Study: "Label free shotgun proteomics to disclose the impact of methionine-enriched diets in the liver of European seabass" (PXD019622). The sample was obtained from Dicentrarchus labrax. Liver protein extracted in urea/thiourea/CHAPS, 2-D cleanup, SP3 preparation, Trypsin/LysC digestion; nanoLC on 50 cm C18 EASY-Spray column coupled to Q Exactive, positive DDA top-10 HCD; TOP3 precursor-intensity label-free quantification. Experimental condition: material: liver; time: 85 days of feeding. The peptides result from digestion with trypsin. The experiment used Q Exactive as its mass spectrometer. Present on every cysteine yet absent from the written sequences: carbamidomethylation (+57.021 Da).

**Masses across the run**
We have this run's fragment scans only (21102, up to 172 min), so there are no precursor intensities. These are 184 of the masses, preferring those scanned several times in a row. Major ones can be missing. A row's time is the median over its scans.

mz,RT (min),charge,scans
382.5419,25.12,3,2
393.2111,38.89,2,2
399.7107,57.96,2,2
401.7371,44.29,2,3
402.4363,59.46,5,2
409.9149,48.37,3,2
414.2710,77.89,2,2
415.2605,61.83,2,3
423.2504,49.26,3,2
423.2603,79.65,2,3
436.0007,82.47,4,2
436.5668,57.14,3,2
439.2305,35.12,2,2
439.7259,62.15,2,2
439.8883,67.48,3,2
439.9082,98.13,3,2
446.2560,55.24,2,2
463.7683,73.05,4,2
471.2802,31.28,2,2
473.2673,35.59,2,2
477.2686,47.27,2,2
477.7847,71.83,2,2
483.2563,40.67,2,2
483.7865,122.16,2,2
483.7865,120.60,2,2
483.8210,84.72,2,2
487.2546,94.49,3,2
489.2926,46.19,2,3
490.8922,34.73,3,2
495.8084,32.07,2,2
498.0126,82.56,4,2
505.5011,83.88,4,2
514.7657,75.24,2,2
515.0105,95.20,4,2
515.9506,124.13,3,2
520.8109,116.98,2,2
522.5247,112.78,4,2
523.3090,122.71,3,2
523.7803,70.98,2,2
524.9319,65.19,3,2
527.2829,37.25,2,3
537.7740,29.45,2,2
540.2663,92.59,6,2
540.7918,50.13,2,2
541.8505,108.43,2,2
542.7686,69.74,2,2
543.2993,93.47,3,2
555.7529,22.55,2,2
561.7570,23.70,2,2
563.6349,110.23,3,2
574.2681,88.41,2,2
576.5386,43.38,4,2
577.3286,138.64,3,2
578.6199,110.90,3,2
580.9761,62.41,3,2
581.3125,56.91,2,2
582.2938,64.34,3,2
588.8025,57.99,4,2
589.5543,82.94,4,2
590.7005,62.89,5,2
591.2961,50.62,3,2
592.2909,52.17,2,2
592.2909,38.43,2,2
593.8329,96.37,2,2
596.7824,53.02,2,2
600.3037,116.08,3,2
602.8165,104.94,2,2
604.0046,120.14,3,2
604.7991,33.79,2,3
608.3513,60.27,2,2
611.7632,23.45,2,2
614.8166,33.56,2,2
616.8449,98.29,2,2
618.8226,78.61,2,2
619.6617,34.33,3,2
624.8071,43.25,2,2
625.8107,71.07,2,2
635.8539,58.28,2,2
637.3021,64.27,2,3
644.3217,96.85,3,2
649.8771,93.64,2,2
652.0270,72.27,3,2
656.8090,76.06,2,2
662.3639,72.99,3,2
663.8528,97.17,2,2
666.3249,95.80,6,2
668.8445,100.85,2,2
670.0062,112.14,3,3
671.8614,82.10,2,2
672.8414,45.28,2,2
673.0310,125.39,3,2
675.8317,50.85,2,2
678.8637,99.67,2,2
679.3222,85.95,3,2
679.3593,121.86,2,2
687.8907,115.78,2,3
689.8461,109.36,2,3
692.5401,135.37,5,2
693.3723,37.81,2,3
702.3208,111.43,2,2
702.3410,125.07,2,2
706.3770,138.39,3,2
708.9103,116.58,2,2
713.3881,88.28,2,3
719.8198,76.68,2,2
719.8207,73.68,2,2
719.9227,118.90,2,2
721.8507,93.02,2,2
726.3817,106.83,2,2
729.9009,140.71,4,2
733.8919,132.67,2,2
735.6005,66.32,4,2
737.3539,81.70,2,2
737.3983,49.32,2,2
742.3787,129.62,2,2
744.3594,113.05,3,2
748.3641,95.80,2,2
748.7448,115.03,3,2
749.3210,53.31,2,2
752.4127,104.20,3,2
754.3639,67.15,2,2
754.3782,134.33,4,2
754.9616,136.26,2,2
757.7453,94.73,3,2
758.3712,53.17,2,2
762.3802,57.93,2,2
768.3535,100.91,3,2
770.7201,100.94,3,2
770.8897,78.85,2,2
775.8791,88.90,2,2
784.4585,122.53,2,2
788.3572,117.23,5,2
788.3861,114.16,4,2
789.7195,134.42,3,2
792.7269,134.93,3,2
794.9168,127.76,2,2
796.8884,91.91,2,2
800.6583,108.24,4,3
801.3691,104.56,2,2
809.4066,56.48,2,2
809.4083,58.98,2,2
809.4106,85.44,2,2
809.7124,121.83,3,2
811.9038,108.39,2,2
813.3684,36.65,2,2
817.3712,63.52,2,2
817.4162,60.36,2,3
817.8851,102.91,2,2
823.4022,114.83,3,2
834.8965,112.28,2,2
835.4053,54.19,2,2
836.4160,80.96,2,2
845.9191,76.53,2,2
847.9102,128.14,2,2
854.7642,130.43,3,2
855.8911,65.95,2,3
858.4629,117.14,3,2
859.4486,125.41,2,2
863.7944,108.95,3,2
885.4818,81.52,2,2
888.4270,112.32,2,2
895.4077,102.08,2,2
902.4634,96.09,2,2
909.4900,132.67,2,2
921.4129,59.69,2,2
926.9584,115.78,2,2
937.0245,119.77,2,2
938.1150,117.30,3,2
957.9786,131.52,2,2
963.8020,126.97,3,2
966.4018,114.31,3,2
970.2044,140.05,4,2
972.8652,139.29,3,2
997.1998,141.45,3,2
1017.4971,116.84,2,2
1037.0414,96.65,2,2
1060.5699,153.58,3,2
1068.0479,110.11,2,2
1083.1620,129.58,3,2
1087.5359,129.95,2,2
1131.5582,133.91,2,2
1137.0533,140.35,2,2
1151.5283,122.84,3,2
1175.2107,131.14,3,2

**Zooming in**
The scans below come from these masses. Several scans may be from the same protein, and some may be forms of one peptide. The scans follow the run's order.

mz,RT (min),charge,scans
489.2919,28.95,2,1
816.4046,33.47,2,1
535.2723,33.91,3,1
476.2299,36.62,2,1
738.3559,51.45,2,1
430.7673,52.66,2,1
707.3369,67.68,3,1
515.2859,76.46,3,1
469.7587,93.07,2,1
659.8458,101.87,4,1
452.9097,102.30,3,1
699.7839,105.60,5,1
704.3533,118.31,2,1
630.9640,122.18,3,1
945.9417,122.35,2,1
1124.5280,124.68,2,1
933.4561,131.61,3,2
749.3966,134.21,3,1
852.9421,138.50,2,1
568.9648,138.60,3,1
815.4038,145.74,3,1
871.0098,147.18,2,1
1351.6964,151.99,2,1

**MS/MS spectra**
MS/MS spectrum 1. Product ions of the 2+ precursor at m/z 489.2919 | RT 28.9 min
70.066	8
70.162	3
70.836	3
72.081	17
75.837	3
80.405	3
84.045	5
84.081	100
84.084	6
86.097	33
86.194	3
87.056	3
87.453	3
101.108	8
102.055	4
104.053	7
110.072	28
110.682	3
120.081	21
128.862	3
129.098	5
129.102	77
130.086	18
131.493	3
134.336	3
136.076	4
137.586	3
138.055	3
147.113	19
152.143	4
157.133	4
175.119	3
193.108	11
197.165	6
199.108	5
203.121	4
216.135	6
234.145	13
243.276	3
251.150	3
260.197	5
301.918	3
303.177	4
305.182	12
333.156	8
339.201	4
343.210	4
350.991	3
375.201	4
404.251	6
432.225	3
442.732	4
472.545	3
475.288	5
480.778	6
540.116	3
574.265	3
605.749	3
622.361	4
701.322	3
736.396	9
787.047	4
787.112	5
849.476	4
Assigned peaks:
- 84.08: K-NH3 immonium
- 129.10: y1-H2O
- 86.10: L/I immonium
- 120.08: F immonium
- 147.11: y1
- 130.09: y1-NH3
- 72.08: V immonium
- 234.15: y2
- 305.18: y3
- 736.40: y7
- 333.16: int. NFA
- 101.11: a1
- 216.14: y2-H2O
- 404.25: y4
- 480.78: parent-NH3²⁺
- 475.29: y5
- 849.48: y8
- 375.20: int. LNF
- 339.20: b3-NH3
- 622.36: y6
- 432.23: int. NFAV
- 87.06: N immonium
What it could be:
1) KLNFAVASK, secure

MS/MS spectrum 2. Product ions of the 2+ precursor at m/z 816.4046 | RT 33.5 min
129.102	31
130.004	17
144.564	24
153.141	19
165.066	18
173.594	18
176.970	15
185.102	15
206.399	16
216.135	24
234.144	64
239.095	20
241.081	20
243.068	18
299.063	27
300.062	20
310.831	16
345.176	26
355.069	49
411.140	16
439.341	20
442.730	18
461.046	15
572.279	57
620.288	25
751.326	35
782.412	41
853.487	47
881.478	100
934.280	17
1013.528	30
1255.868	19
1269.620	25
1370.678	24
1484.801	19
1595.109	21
Assigned peaks:
- 881.48: b8
- 234.14: y2
- 572.28: b5
- 853.49: a8
- 782.41: b7
- 751.33: y6
- 129.10: y1-H2O
- 345.18: y3-H2O
- 620.29: y5
- 1269.62: b11
- 216.14: y2-H2O
What it could be:
1) REATNPLVMQEESK, probable

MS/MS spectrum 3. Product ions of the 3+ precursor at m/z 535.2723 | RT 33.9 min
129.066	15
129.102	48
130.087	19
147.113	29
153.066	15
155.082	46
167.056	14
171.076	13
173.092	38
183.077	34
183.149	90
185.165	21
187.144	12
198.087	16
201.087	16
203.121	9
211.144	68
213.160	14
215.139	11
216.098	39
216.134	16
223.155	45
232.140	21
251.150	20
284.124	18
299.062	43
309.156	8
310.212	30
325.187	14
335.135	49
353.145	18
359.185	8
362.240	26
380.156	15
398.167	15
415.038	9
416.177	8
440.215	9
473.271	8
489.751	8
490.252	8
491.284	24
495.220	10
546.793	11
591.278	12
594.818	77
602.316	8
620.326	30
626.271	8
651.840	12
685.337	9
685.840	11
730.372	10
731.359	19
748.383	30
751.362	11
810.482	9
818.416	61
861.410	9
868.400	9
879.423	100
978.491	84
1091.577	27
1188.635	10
Assigned peaks:
- 879.42: y7
- 183.15: int. PL-CO
- 978.49: y8
- 594.82: y10²⁺
- 211.14: int. PL
- 129.10: y1-H2O
- 216.10: int. TN
- 173.09: a2
- 183.08: b2-H2O
- 310.21: int. PLV
- 620.33: y5
- 748.38: y6
- 147.11: y1
- 1091.58: y9
- 362.24: y3
- 491.28: y4
- 185.17: int. LV-CO
- 731.36: y6-NH3
- 130.09: y1-NH3
- 284.12: b3-H2O
- 216.13: int. SK
- 198.09: int. TN-H2O
- 201.09: b2
- 398.17: b4-H2O
- 213.16: int. LV
- 325.19: int. NPL
- 651.84: y11²⁺
- 1188.64: y10
- 495.22: b5-H2O
- 730.37: y6-H2O
- 440.22: y7²⁺
- 861.41: y7-H2O
- 490.25: y8²⁺+i
- 416.18: b4
- 473.27: y4-H2O
- 602.32: y5-H2O
- 489.75: y8²⁺
What it could be:
1) EATNPLVMQEESKK, secure

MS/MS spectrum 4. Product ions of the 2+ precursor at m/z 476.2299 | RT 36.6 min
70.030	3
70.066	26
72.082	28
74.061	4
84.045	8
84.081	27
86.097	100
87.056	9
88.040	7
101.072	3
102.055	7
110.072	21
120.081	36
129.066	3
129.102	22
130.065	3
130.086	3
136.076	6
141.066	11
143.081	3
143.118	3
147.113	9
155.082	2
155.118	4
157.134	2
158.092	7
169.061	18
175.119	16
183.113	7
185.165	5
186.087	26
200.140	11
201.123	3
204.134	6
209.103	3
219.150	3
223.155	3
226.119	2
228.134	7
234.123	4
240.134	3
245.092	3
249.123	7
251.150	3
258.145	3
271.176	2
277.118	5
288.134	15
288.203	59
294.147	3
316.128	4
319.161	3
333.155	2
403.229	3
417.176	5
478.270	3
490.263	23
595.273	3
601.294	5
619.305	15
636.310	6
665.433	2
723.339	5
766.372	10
Assigned peaks:
- 86.10: L/I immonium
- 288.20: y2
- 120.08: F immonium
- 186.09: b2
- 490.26: y4
- 169.06: b2-NH3
- 175.12: y1
- 619.31: y5
- 766.37: y6
- 87.06: N immonium
- 84.05: E-H2O immonium
- 88.04: D immonium
- 249.12: int. FE-CO
- 158.09: a2
- 102.06: E immonium
- 277.12: int. FE
- 601.29: y5-H2O
- 316.13: b3-NH3
- 403.23: y3
- 271.18: y2-NH3
- 333.16: b3
What it could be:
1) ANFESDIR, secure

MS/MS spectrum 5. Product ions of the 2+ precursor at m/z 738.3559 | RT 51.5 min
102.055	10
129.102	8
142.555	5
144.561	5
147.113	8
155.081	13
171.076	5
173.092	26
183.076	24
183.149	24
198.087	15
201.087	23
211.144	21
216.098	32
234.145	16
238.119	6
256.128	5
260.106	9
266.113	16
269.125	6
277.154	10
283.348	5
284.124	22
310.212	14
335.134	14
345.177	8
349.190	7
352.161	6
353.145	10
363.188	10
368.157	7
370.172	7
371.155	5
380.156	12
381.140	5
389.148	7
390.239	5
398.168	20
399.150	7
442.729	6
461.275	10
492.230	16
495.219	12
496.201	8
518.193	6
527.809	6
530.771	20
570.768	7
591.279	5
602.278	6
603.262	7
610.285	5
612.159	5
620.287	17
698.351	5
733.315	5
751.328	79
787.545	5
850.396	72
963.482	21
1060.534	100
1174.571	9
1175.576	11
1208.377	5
Against scan 3, the neutral mass is about 128.10 Da lighter. Recurring here: scan 3's b2 and y1. Shifted by that mass: scan 3's y3 to 234.15 (y2 here), y4 to 363.19 (y3 here), y5 to 492.23 (y4 here), y6 to 620.29 (y5 here), y7 to 751.33 (y6 here).
Assigned peaks:
- 1060.53: y9
- 751.33: y6
- 850.40: y7
- 216.10: int. TN
- 173.09: a2
- 183.15: int. PL-CO
- 183.08: b2-H2O
- 201.09: b2
- 284.12: b3-H2O
- 963.48: y8
- 211.14: int. PL
- 530.77: y9²⁺
- 398.17: b4-H2O
- 620.29: y5
- 492.23: y4
- 234.15: y2
- 198.09: int. TN-H2O
- 310.21: int. PLV
- 495.22: b5-H2O
- 1175.58: y10+i
- 363.19: y3
- 102.06: a1
- 260.11: int. MQ
- 1174.57: y10
- 345.18: y3-H2O
- 129.10: y1-H2O
- 147.11: y1
- 496.20: b5-NH3
- 603.26: y5-NH3
- 399.15: b4-NH3
- 389.15: int. MQE
- 518.19: int. MQEE
- 602.28: y5-H2O
- 698.35: int. PLVMQE
- 733.32: y6-H2O
What it could be:
1) EATNPLVMQEESK, secure

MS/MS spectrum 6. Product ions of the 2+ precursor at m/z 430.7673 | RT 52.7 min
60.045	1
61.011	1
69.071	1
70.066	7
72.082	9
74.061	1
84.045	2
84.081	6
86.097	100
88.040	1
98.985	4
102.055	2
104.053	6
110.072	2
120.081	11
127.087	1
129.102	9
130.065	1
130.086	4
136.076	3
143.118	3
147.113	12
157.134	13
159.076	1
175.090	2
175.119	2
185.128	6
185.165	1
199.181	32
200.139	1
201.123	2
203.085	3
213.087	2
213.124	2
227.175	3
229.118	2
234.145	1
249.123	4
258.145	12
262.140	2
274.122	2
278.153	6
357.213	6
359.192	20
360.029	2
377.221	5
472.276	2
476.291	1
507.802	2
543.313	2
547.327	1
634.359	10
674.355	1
Assigned peaks:
- 86.10: L/I immonium
- 199.18: a2
- 258.15: int. SAV
- 147.11: y1
- 634.36: y6
- 72.08: V immonium
- 129.10: y1-H2O
- 84.08: K-NH3 immonium
- 278.15: y2
- 104.05: M immonium
- 357.21: int. SAVV
- 377.22: y3
- 130.09: y1-NH3
- 227.18: b2
- 201.12: int. IS
- 547.33: y5
- 159.08: int. SA
- 476.29: y4
- 60.05: S immonium
What it could be:
1) LISAVVMK, secure

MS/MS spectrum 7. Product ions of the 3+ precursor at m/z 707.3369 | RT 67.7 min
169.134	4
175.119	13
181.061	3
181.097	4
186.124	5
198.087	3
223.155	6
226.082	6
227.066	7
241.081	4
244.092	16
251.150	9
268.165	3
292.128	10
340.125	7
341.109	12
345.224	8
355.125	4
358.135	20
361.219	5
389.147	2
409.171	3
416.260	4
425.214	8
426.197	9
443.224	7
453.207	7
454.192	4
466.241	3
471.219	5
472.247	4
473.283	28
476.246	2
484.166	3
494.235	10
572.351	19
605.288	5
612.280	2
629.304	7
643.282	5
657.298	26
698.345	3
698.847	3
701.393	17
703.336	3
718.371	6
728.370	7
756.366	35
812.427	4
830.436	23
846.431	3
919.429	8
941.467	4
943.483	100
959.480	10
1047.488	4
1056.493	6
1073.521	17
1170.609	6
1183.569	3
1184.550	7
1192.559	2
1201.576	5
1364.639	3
Assigned peaks:
- 756.37: b7
- 473.28: y5
- 657.30: b6
- 830.44: y8
- 572.35: y6
- 1073.52: y10
- 701.39: y7
- 244.09: int. NE
- 175.12: y1
- 292.13: int. YQ
- 959.48: y9
- 494.24: b5
- 251.15: b2
- 345.22: y3
- 919.43: b8
- 728.37: a7
- 629.30: a6
- 1184.55: y11-NH3
- 223.16: a2
- 226.08: int. NE-H2O
- 1056.49: y10-NH3
- 1201.58: y11
- 941.47: y9-H2O
- 1047.49: b9
- 416.26: y4
- 812.43: y8-H2O
- 1364.64: y12
- 1183.57: y11-H2O
- 466.24: a5
What it could be:
1) HIDGAYVYQNEEEVGAGIR, secure

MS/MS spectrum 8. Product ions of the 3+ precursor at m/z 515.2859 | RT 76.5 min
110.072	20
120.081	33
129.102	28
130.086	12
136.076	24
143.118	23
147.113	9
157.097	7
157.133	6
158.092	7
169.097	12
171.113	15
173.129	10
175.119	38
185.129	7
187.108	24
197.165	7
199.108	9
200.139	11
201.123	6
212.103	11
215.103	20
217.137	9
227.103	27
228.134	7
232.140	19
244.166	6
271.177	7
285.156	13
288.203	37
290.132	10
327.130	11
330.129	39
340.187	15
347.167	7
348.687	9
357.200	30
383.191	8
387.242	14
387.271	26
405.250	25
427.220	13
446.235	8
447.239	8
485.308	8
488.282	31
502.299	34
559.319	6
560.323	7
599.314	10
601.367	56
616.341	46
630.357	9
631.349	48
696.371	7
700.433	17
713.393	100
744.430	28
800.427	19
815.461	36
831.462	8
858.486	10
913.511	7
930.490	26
Assigned peaks:
- 713.39: y6
- 631.35: b5
- 616.34: y5
- 175.12: y1
- 288.20: y2
- 502.30: b4
- 357.20: y6²⁺
- 744.43: b6
- 227.10: int. PE
- 387.27: y3
- 405.25: b3
- 136.08: Y immonium
- 800.43: y7
- 340.19: int. IPE
- 387.24: b3-H2O
- 427.22: int. PELS
- 212.10: int. PN
- 327.13: int. PND
- 173.13: int. LS-CO
- 599.31: y5-NH3
- 199.11: int. PE-CO
- 348.69: y6-NH3²⁺
- 831.46: b7
- 158.09: y1-NH3
- 696.37: y6-NH3
- 913.51: y8
- 271.18: y2-NH3
- 201.12: int. LS
What it could be:
1) KYIPELSPNDVLR, secure
Probable co-eluting peptide: VDDVIAELR/2 at m/z 515.29, with b2 215.10, b3 330.13, y4 488.28, y5 601.37, y6 700.43, y7 815.46, y8 930.49

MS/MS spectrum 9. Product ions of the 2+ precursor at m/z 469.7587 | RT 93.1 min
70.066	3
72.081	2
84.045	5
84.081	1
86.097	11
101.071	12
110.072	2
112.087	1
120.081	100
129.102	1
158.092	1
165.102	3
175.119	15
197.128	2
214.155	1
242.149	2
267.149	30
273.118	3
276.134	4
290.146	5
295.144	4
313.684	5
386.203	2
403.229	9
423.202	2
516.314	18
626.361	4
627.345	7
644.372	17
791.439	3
Assigned peaks:
- 120.08: F immonium
- 267.15: a2
- 516.31: y4
- 644.37: y5
- 175.12: y1
- 101.07: Q immonium
- 86.10: L/I immonium
- 403.23: y3
- 627.35: y5-NH3
- 84.05: Q-NH3 immonium
- 313.68: y5-H2O²⁺
- 290.15: y2
- 295.14: b2
- 626.36: y5-H2O
- 276.13: int. FQ
- 273.12: y2-NH3
- 791.44: y6
- 386.20: y3-NH3
- 242.15: int. QL
- 423.20: b3
- 158.09: y1-NH3
- 214.16: int. QL-CO
- 112.09: R-NH3 immonium
What it could be:
1) FFQLLDR, secure

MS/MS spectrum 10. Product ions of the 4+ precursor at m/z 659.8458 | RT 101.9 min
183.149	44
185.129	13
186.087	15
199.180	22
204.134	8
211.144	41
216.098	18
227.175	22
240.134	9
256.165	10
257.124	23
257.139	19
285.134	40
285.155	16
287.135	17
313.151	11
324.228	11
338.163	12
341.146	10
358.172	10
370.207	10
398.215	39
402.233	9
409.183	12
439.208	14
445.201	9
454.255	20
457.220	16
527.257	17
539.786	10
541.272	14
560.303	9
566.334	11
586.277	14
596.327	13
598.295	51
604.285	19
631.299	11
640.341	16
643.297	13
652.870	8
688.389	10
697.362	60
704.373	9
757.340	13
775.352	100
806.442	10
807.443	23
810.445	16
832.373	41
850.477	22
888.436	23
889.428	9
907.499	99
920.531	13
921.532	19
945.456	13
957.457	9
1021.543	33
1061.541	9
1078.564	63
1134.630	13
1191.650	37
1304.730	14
Assigned peaks: -
What it could be: unassigned

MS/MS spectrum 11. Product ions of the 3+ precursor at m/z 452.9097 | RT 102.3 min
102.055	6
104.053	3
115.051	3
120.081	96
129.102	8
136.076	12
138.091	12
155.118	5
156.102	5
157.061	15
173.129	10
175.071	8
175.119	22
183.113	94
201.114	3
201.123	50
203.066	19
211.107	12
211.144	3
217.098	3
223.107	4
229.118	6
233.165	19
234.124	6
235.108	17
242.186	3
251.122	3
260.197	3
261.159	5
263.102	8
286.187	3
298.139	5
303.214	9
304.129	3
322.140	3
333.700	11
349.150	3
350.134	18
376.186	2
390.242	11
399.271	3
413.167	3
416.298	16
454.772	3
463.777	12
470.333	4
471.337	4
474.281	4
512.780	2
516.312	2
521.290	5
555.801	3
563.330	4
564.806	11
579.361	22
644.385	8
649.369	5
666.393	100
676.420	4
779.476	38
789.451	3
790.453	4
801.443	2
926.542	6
Assigned peaks:
- 666.39: y5
- 120.08: F immonium
- 201.12: a2
- 779.48: y6
- 579.36: y4
- 175.12: y1
- 233.17: int. FL-CO
- 203.07: int. SD
- 350.13: int. SDF
- 235.11: int. DF-CO
- 416.30: y3
- 211.11: b2-H2O
- 463.78: y7²⁺
- 136.08: Y immonium
- 564.81: y9²⁺
- 390.24: y6²⁺
- 333.70: y5²⁺
- 303.21: y2
- 263.10: int. DF
- 175.07: int. SD-CO
- 102.06: a1
- 926.54: y7
- 229.12: b2
- 261.16: int. FL
- 649.37: y5-NH3
- 521.29: y8²⁺
- 298.14: b3-H2O
- 413.17: b4-H2O
- 242.19: int. LK
- 286.19: y2-NH3
- 555.80: y9-H2O²⁺
- 399.27: y3-NH3
- 454.77: y7-H2O²⁺
- 512.78: y8-NH3²⁺
- 376.19: int. DFL
What it could be:
1) EVSDFLSYLKR, secure

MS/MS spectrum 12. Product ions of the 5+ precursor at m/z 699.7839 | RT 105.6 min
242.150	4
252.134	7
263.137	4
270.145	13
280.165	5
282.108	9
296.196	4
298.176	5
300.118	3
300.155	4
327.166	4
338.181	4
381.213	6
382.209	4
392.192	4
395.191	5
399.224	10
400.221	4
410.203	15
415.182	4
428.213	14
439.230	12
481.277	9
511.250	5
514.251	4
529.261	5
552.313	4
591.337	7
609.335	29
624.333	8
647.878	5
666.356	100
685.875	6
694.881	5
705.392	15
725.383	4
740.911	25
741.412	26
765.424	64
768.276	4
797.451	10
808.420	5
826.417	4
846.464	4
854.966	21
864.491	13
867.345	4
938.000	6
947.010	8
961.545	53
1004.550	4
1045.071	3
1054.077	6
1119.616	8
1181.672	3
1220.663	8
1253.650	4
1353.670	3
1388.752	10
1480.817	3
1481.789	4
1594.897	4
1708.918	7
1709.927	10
Assigned peaks:
- 666.36: y6
- 765.42: y7
- 961.55: y9
- 609.34: y5
- 741.41: b13²⁺+i
- 740.91: b13²⁺
- 854.97: b15²⁺
- 705.39: b12²⁺
- 428.21: int. PATGT
- 270.15: int. TPA
- 864.49: y8
- 439.23: y3
- 797.45: b14²⁺
- 1388.75: y14
- 399.22: int. PSIT
- 1709.93: b15+i
- 481.28: y9²⁺
- 282.11: int. DPS-H2O
- 947.01: b17²⁺
- 1119.62: y11
- 1220.66: y12
- 252.13: int. TPA-H2O
- 591.34: b10²⁺
- 1708.92: b15
- 938.00: b17-H2O²⁺
- 1054.08: b19²⁺
- 685.88: y14-H2O²⁺
- 280.17: int. PSI-H2O
- 298.18: int. PSI
- 647.88: b11²⁺
- 694.88: y14²⁺
- 338.18: y2
- 552.31: y4
- 300.16: int. IDA
- 327.17: int. PATG
- 415.18: int. DIDA
- 296.20: int. PVV
- 300.12: int. DPS
- 1181.67: b10
- 1045.07: b19-H2O²⁺
- 1480.82: b13
What it could be:
1) VKKPIHLSYDIDAIDPSITPATGTPVVGGLTYR, secure

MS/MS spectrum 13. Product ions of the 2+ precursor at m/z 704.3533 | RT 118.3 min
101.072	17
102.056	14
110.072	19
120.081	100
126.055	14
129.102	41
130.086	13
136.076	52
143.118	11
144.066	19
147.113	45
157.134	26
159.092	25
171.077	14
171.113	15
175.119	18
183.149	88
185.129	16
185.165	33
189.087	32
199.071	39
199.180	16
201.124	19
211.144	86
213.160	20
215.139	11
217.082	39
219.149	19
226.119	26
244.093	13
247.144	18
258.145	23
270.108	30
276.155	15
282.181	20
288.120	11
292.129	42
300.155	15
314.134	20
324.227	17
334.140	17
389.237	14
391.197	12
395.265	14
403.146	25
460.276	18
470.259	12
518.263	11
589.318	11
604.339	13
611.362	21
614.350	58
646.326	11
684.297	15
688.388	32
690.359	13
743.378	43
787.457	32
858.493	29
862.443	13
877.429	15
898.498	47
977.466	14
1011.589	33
Assigned peaks:
- 120.08: F immonium
- 147.11: y1
- 129.10: y1-H2O
- 217.08: b2
- 199.07: b2-H2O
- 189.09: a2
- 688.39: y6
- 787.46: y7
- 270.11: b3-H2O
- 858.49: y8
- 403.15: b4
- 258.15: y2-H2O
- 460.28: y4
- 334.14: int. ADF
- 300.16: int. VEA
- 276.16: y2
- 102.06: E immonium
- 389.24: y3
- 130.09: y1-NH3
- 589.32: y5
- 288.12: b3
What it could be:
1) DTADFAVVEALEK, secure

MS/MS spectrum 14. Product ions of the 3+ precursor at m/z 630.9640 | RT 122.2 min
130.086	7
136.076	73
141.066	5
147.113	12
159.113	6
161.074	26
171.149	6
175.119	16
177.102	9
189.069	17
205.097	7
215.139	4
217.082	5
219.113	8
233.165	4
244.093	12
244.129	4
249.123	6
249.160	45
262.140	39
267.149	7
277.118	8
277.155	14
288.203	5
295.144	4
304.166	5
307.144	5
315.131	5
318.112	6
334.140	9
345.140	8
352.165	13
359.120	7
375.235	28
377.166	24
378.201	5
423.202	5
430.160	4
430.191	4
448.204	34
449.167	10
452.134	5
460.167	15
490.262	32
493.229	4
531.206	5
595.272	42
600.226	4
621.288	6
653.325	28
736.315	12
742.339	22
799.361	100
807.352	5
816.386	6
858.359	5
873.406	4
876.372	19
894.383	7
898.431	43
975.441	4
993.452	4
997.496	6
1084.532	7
Assigned peaks:
- 799.36: y7
- 136.08: Y immonium
- 249.16: a2
- 898.43: y8
- 595.27: y5
- 262.14: y2
- 448.20: y4
- 377.17: y3
- 742.34: y6
- 876.37: b8-H2O
- 460.17: int. TDQD
- 277.16: b2
- 352.17: int. GFF
- 736.32: b6
- 147.11: y1
- 244.09: int. DQ
- 449.17: int. FADD
- 177.10: int. GF-CO
- 334.14: int. FAD
- 345.14: int. TDQ
- 219.11: int. FA
- 1084.53: y10
- 267.15: int. FF-CO
- 359.12: int. DQD
- 205.10: int. GF
- 130.09: y1-NH3
- 894.38: b8
- 621.29: b5
- 997.50: y9
- 378.20: b3
- 315.13: int. QDA
- 217.08: int. TD
- 304.17: int. VGF
- 423.20: int. GFFA
- 807.35: b7
- 244.13: y2-H2O
- 975.44: b9-H2O
- 493.23: b4
- 430.16: int. DQDA
- 993.45: b9
- 215.14: int. IT
- 295.14: int. FF
- 430.19: y4-H2O
What it could be:
1) YITDQDASVVGFFADDK, secure

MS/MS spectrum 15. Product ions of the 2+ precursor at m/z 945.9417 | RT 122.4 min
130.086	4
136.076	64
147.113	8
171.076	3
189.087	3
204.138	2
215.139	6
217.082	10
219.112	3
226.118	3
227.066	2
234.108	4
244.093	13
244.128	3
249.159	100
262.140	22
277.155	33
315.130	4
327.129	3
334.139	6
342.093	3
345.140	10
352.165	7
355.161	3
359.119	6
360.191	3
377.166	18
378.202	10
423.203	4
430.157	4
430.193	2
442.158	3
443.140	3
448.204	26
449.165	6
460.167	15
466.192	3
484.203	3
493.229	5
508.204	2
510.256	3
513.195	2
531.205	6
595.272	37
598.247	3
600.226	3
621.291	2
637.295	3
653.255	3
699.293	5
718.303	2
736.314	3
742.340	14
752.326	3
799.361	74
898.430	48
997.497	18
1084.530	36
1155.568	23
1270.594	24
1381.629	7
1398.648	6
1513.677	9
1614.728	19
The same neutral mass as scan 14, at another charge and at about the same time. Shared peaks include that scan's y3, y4, y5, y6, y7, y8, y9 and y10.
Assigned peaks:
- 249.16: a2
- 799.36: y7
- 136.08: Y immonium
- 898.43: y8
- 595.27: y5
- 1084.53: y10
- 277.16: b2
- 448.20: y4
- 1270.59: y12
- 1155.57: y11
- 262.14: y2
- 1614.73: y15
- 377.17: y3
- 997.50: y9
- 460.17: int. TDQD
- 742.34: y6
- 244.09: int. DQ
- 345.14: int. TDQ
- 378.20: b3
- 217.08: int. TD
- 1513.68: y14
- 147.11: y1
- 1381.63: y13-NH3
- 352.17: int. GFF
- 215.14: int. IT
- 449.17: int. FADD
- 1398.65: y13
- 334.14: int. FAD
- 359.12: int. DQD
- 493.23: b4
- 315.13: int. QDA
- 130.09: y1-NH3
- 423.20: int. GFFA
- 430.16: int. DQDA
- 189.09: int. TD-CO
- 360.19: b3-H2O
- 327.13: int. TDQ-H2O
- 219.11: int. FA
- 736.31: b6
- 244.13: y2-H2O
- 430.19: y4-H2O
- 718.30: b6-H2O
- 621.29: b5
What it could be:
1) YITDQDASVVGFFADDK, secure

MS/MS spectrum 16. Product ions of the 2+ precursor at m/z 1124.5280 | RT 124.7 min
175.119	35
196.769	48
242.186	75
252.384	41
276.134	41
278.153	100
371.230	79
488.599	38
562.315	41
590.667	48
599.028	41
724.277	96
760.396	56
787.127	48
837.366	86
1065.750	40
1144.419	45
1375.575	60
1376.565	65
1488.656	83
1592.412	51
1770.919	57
Assigned peaks:
- 278.15: y2
- 724.28: y6
- 837.37: y7
- 1488.66: y12
- 371.23: b3
- 242.19: b2
- 1375.58: y11
- 760.40: b6
- 276.13: int. FQ
What it could be:
1) IKENFQLFDFELSEDDMK, probable

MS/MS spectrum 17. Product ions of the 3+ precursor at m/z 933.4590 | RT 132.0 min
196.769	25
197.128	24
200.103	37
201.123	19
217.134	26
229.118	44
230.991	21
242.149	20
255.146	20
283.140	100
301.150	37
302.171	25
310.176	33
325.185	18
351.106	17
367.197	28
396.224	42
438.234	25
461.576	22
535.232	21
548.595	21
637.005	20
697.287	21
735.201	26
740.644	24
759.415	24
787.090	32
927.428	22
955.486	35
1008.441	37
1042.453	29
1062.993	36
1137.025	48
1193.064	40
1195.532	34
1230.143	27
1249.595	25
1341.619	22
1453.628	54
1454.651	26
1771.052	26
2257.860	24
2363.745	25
Assigned peaks:
- 283.14: b4-H2O
- 396.22: b5-H2O
- 1193.06: y20²⁺
- 301.15: b4
- 200.10: b3
- 1062.99: y18²⁺
- 310.18: y2
- 1042.45: y9
- 367.20: y3
- 1249.60: y21²⁺
- 438.23: y4
- 927.43: y8
What it could be:
1) GAATIIFETIDREPEIDCLSEAGYK, probable

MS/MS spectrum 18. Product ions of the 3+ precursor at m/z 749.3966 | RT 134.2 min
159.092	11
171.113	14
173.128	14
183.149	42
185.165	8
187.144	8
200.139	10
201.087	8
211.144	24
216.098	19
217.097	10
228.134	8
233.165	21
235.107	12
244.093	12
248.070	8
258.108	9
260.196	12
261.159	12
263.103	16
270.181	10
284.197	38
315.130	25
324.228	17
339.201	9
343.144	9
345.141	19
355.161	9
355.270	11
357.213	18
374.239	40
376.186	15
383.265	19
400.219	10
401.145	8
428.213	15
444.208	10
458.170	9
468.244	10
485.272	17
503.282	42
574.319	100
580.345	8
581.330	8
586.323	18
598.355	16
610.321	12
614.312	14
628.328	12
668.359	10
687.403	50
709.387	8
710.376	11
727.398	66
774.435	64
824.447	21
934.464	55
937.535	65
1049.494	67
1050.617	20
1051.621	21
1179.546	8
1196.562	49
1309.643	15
Assigned peaks:
- 574.32: y5
- 1049.49: y9
- 727.40: b7
- 937.54: b9
- 774.44: y7
- 934.46: y8
- 687.40: y6
- 1196.56: y10
- 183.15: int. PI-CO
- 503.28: y4
- 374.24: y3
- 284.20: b3
- 315.13: int. AEN
- 211.14: int. PI
- 824.45: b8
- 233.17: int. LF-CO
- 1051.62: b10+i
- 1050.62: b10
- 216.10: int. SQ
- 383.27: b4
- 345.14: int. SQE
- 586.32: int. PILFD
- 357.21: y3-NH3
- 485.27: y4-H2O
- 324.23: int. PIL
- 263.10: int. FD
- 598.36: b6
- 1309.64: y11
- 428.21: int. IAEN
- 376.19: int. LFD
- 171.11: b2
- 244.09: int. EN
- 261.16: int. LF
- 260.20: y2
- 235.11: int. FD-CO
- 355.27: a4
- 710.38: b7-NH3
- 270.18: int. GIV
- 444.21: int. VSQE
- 200.14: int. NI-CO
- 468.24: int. QEPI
- 355.16: int. QEP
- 258.11: int. QE
- 248.07: int. CS
- 709.39: b7-H2O
- 580.35: b6-H2O
- 201.09: int. AE
- 581.33: b6-NH3
- 228.13: int. NI
What it could be:
1) IGIVSQEPILFDCSIAENIK, secure

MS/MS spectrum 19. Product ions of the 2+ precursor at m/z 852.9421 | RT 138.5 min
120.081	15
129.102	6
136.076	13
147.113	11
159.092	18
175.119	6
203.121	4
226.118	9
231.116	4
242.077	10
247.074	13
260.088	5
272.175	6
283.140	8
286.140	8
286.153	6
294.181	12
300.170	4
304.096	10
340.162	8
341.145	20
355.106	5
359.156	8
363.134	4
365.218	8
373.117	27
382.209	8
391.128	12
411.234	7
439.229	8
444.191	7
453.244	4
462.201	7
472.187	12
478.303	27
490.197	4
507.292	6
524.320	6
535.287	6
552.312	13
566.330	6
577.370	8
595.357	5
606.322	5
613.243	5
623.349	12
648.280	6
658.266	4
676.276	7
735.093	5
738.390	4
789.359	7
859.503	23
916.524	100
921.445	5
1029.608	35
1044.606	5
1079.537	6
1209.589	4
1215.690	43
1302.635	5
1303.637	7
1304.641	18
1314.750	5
Assigned peaks:
- 916.52: y9
- 1215.69: y11
- 1029.61: y10
- 373.12: b4-H2O
- 478.30: y4
- 859.50: y8
- 159.09: W immonium
- 120.08: F immonium
- 247.07: b2
- 294.18: y2
- 391.13: b4
- 472.19: b5-H2O
- 147.11: y1
- 304.10: b3
- 242.08: int. DGS-H2O
- 365.22: y3
- 382.21: int. LGPN
- 577.37: y5
- 283.14: int. PNA
- 359.16: int. DGSV
- 340.16: int. GPNA
- 462.20: a5
- 789.36: b7
- 676.28: b6
- 129.10: y1-H2O
- 648.28: a6
- 286.15: int. VW
- 566.33: int. PNAVLA
- 272.18: int. WL-CO
- 260.09: int. DGS
- 1314.75: y12
- 490.20: b5
- 300.17: int. WL
- 658.27: b6-H2O
- 363.13: a4
What it could be:
1) MDGSVWLGPNAVLAFK, secure

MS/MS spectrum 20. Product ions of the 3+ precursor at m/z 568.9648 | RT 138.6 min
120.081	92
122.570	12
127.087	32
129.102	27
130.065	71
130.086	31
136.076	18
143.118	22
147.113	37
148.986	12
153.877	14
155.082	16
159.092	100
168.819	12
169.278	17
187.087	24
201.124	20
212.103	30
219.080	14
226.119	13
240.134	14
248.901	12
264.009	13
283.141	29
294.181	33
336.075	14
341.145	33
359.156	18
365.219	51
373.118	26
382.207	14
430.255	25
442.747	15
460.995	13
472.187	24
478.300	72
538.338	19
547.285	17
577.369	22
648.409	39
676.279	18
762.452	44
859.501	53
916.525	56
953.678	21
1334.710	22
The same neutral mass as scan 19, at another charge and at about the same time. Shared peaks include that scan's b6, y1, y2, y3, y4, y5, y8 and y9.
Assigned peaks:
- 159.09: W immonium
- 120.08: F immonium
- 478.30: y4
- 916.53: y9
- 859.50: y8
- 365.22: y3
- 762.45: y7
- 648.41: y6
- 147.11: y1
- 294.18: y2
- 127.09: int. GP-CO
- 130.09: y1-NH3
- 212.10: int. PN
- 283.14: int. PNA
- 129.10: y1-H2O
- 373.12: b4-H2O
- 430.26: y8²⁺
- 472.19: b5-H2O
- 577.37: y5
- 676.28: b6
- 359.16: int. DGSV
- 155.08: int. GP
- 219.08: a2
- 382.21: int. LGPN
What it could be:
1) MDGSVWLGPNAVLAFK, secure

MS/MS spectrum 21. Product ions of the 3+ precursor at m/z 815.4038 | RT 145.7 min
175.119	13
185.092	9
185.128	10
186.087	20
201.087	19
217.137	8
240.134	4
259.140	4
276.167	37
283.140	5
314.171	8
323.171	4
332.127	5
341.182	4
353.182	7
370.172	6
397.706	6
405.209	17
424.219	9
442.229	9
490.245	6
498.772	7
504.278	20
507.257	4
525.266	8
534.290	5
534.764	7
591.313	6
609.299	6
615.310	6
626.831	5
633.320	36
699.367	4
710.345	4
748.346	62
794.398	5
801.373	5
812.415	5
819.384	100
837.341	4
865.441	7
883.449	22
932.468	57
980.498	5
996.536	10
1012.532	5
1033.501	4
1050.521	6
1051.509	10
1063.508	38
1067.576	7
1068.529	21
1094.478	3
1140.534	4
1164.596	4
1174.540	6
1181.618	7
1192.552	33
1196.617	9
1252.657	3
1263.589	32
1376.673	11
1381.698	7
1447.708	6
Assigned peaks:
- 819.38: y7
- 748.35: y6
- 932.47: y8
- 1063.51: y9
- 276.17: y2
- 633.32: y5
- 1192.55: y10
- 1263.59: y11
- 1068.53: b12
- 186.09: b2
- 504.28: y4
- 201.09: int. AE
- 405.21: y3
- 175.12: y1
- 1376.67: y12
- 185.13: int. LA
- 1051.51: b12-NH3
- 185.09: int. PS
- 424.22: int. PSPAA
- 525.27: int. PSPAAT
- 314.17: int. IAE
- 353.18: int. APSP
- 1381.70: b15
- 1181.62: b13
- 609.30: b7
- 370.17: b4
- 1447.71: y13
- 615.31: y5-H2O
- 1174.54: y10-H2O
- 1050.52: b12-H2O
- 332.13: int. AEM
- 801.37: y7-H2O
- 283.14: b3
- 240.13: int. PAA
- 1164.60: b13-NH3
- 710.35: b8
- 259.14: y2-NH3
- 341.18: int. PAAT
- 1252.66: b14
What it could be:
1) NAPSPAATSSLAIAEMIADEVETR, secure

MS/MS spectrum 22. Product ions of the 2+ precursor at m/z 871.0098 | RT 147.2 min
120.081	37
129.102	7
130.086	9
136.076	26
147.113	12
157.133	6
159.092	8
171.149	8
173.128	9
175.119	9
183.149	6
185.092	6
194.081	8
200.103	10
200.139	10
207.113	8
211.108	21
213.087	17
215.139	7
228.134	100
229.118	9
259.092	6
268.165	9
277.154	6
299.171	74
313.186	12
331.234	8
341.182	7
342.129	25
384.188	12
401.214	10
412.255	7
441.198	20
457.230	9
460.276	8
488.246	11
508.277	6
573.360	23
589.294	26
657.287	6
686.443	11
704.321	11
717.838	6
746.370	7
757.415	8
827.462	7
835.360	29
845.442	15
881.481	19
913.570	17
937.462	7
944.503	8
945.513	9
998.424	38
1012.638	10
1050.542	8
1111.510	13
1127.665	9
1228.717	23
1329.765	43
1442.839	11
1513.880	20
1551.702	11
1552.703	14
Assigned peaks:
- 228.13: b2
- 299.17: b3
- 1329.77: y12
- 573.36: y5
- 1228.72: y11
- 211.11: b2-NH3
- 1513.88: y14
- 913.57: y8
- 313.19: int. QAL
- 147.11: y1
- 1442.84: y13
- 686.44: y6
- 200.10: int. QA
- 200.14: a2
- 1012.64: y9
- 130.09: y1-NH3
- 1127.67: y10
- 331.23: y3
- 460.28: y4
- 215.14: int. LT
- 129.10: y1-H2O
- 412.26: b4
What it could be:
1) VQALTTDVNLILEALK, secure

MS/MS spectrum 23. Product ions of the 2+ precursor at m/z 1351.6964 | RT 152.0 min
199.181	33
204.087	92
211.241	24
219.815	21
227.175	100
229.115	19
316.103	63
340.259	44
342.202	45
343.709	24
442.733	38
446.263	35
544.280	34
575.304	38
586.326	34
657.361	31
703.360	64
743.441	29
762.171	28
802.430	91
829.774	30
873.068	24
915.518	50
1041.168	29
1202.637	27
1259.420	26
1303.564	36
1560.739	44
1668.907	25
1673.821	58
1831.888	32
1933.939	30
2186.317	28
Assigned peaks:
- 227.18: b2
- 802.43: y7
- 703.36: y6
- 1673.82: y15
- 915.52: y8
- 342.20: int. LLD
- 340.26: b3
- 1560.74: y14
- 575.30: y5
- 446.26: y4
- 199.18: a2
- 1831.89: y17
- 1202.64: y11
What it could be:
1) ILLLDMATSALDNESEAIVQEALDK, probable

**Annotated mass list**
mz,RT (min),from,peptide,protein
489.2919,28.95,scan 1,KLNFAVASK,pdia3
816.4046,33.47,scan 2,REATNPLVMQEESK,pdia3
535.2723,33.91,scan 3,EATNPLVMQEESKK,pdia3
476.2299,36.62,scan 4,ANFESDIR,sec31a
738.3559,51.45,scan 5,EATNPLVMQEESK,pdia3
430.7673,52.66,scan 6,LISAVVMK,sec31a
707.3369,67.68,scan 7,HIDGAYVYQNEEEVGAGIR,aldose reductase (A0A8C4I0I2)
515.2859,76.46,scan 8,KYIPELSPNDVLR,l2hgdh
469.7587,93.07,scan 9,FFQLLDR,Bile salt export pump (A0A8C4HBF1)
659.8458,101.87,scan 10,unlabelled,-
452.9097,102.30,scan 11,EVSDFLSYLKR,pdia3
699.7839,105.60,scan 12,VKKPIHLSYDIDAIDPSITPATGTPVVGGLTYR,arg1
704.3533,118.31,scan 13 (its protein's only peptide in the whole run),DTADFAVVEALEK,Afadin (A0A8P4K7A2) (rests on one peptide)
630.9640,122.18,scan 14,YITDQDASVVGFFADDK,pdia3
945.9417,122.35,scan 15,YITDQDASVVGFFADDK,pdia3
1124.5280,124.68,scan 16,IKENFQLFDFELSEDDMK,aldose reductase (A0A8C4I0I2)
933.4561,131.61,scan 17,GAATIIFETIDREPEIDCLSEAGYK,Bile salt export pump (A0A8C4HBF1)
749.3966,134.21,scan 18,IGIVSQEPILFDCSIAENIK,Bile salt export pump (A0A8C4HBF1)
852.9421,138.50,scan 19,MDGSVWLGPNAVLAFK,l2hgdh
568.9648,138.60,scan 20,MDGSVWLGPNAVLAFK,l2hgdh
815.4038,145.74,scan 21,NAPSPAATSSLAIAEMIADEVETR,l2hgdh
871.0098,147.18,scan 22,VQALTTDVNLILEALK,larp1
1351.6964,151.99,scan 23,ILLLDMATSALDNESEAIVQEALDK,Bile salt export pump (A0A8C4HBF1)

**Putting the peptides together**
- Scans 1, 2, 3, 5, 11, 14 and 15: 6 peptides of Protein disulfide-isomerase (pdia3, A0A8C4DMZ4). These scans cover residues 145-161, 293-301 and 469-493 of its 508 residues.
- Scans 4 and 6: 2 peptides of Protein transport protein Sec31A (sec31a, A0A8C4HUC2). These scans cover residues 477-484 and 748-755 of its 1399 residues.
- Scans 7 and 16: 2 peptides of aldose reductase (LOC127359132, A0A8C4I0I2). These scans cover residues 42-60 and 270-287 of its 319 residues.
- Scans 8, 19, 20 and 21: 3 peptides of L-2-hydroxyglutarate dehydrogenase, mitochondrial (l2hgdh, A0A8C4IQ18). These scans cover residues 332-347, 400-412 and 450-473 of its 476 residues.
- Scans 9, 17, 18 and 23: 4 peptides of Bile salt export pump (LOC127378842, A0A8C4HBF1). These scans cover residues 421-445, 612-636, 1094-1100 and 1199-1218 of its 1364 residues.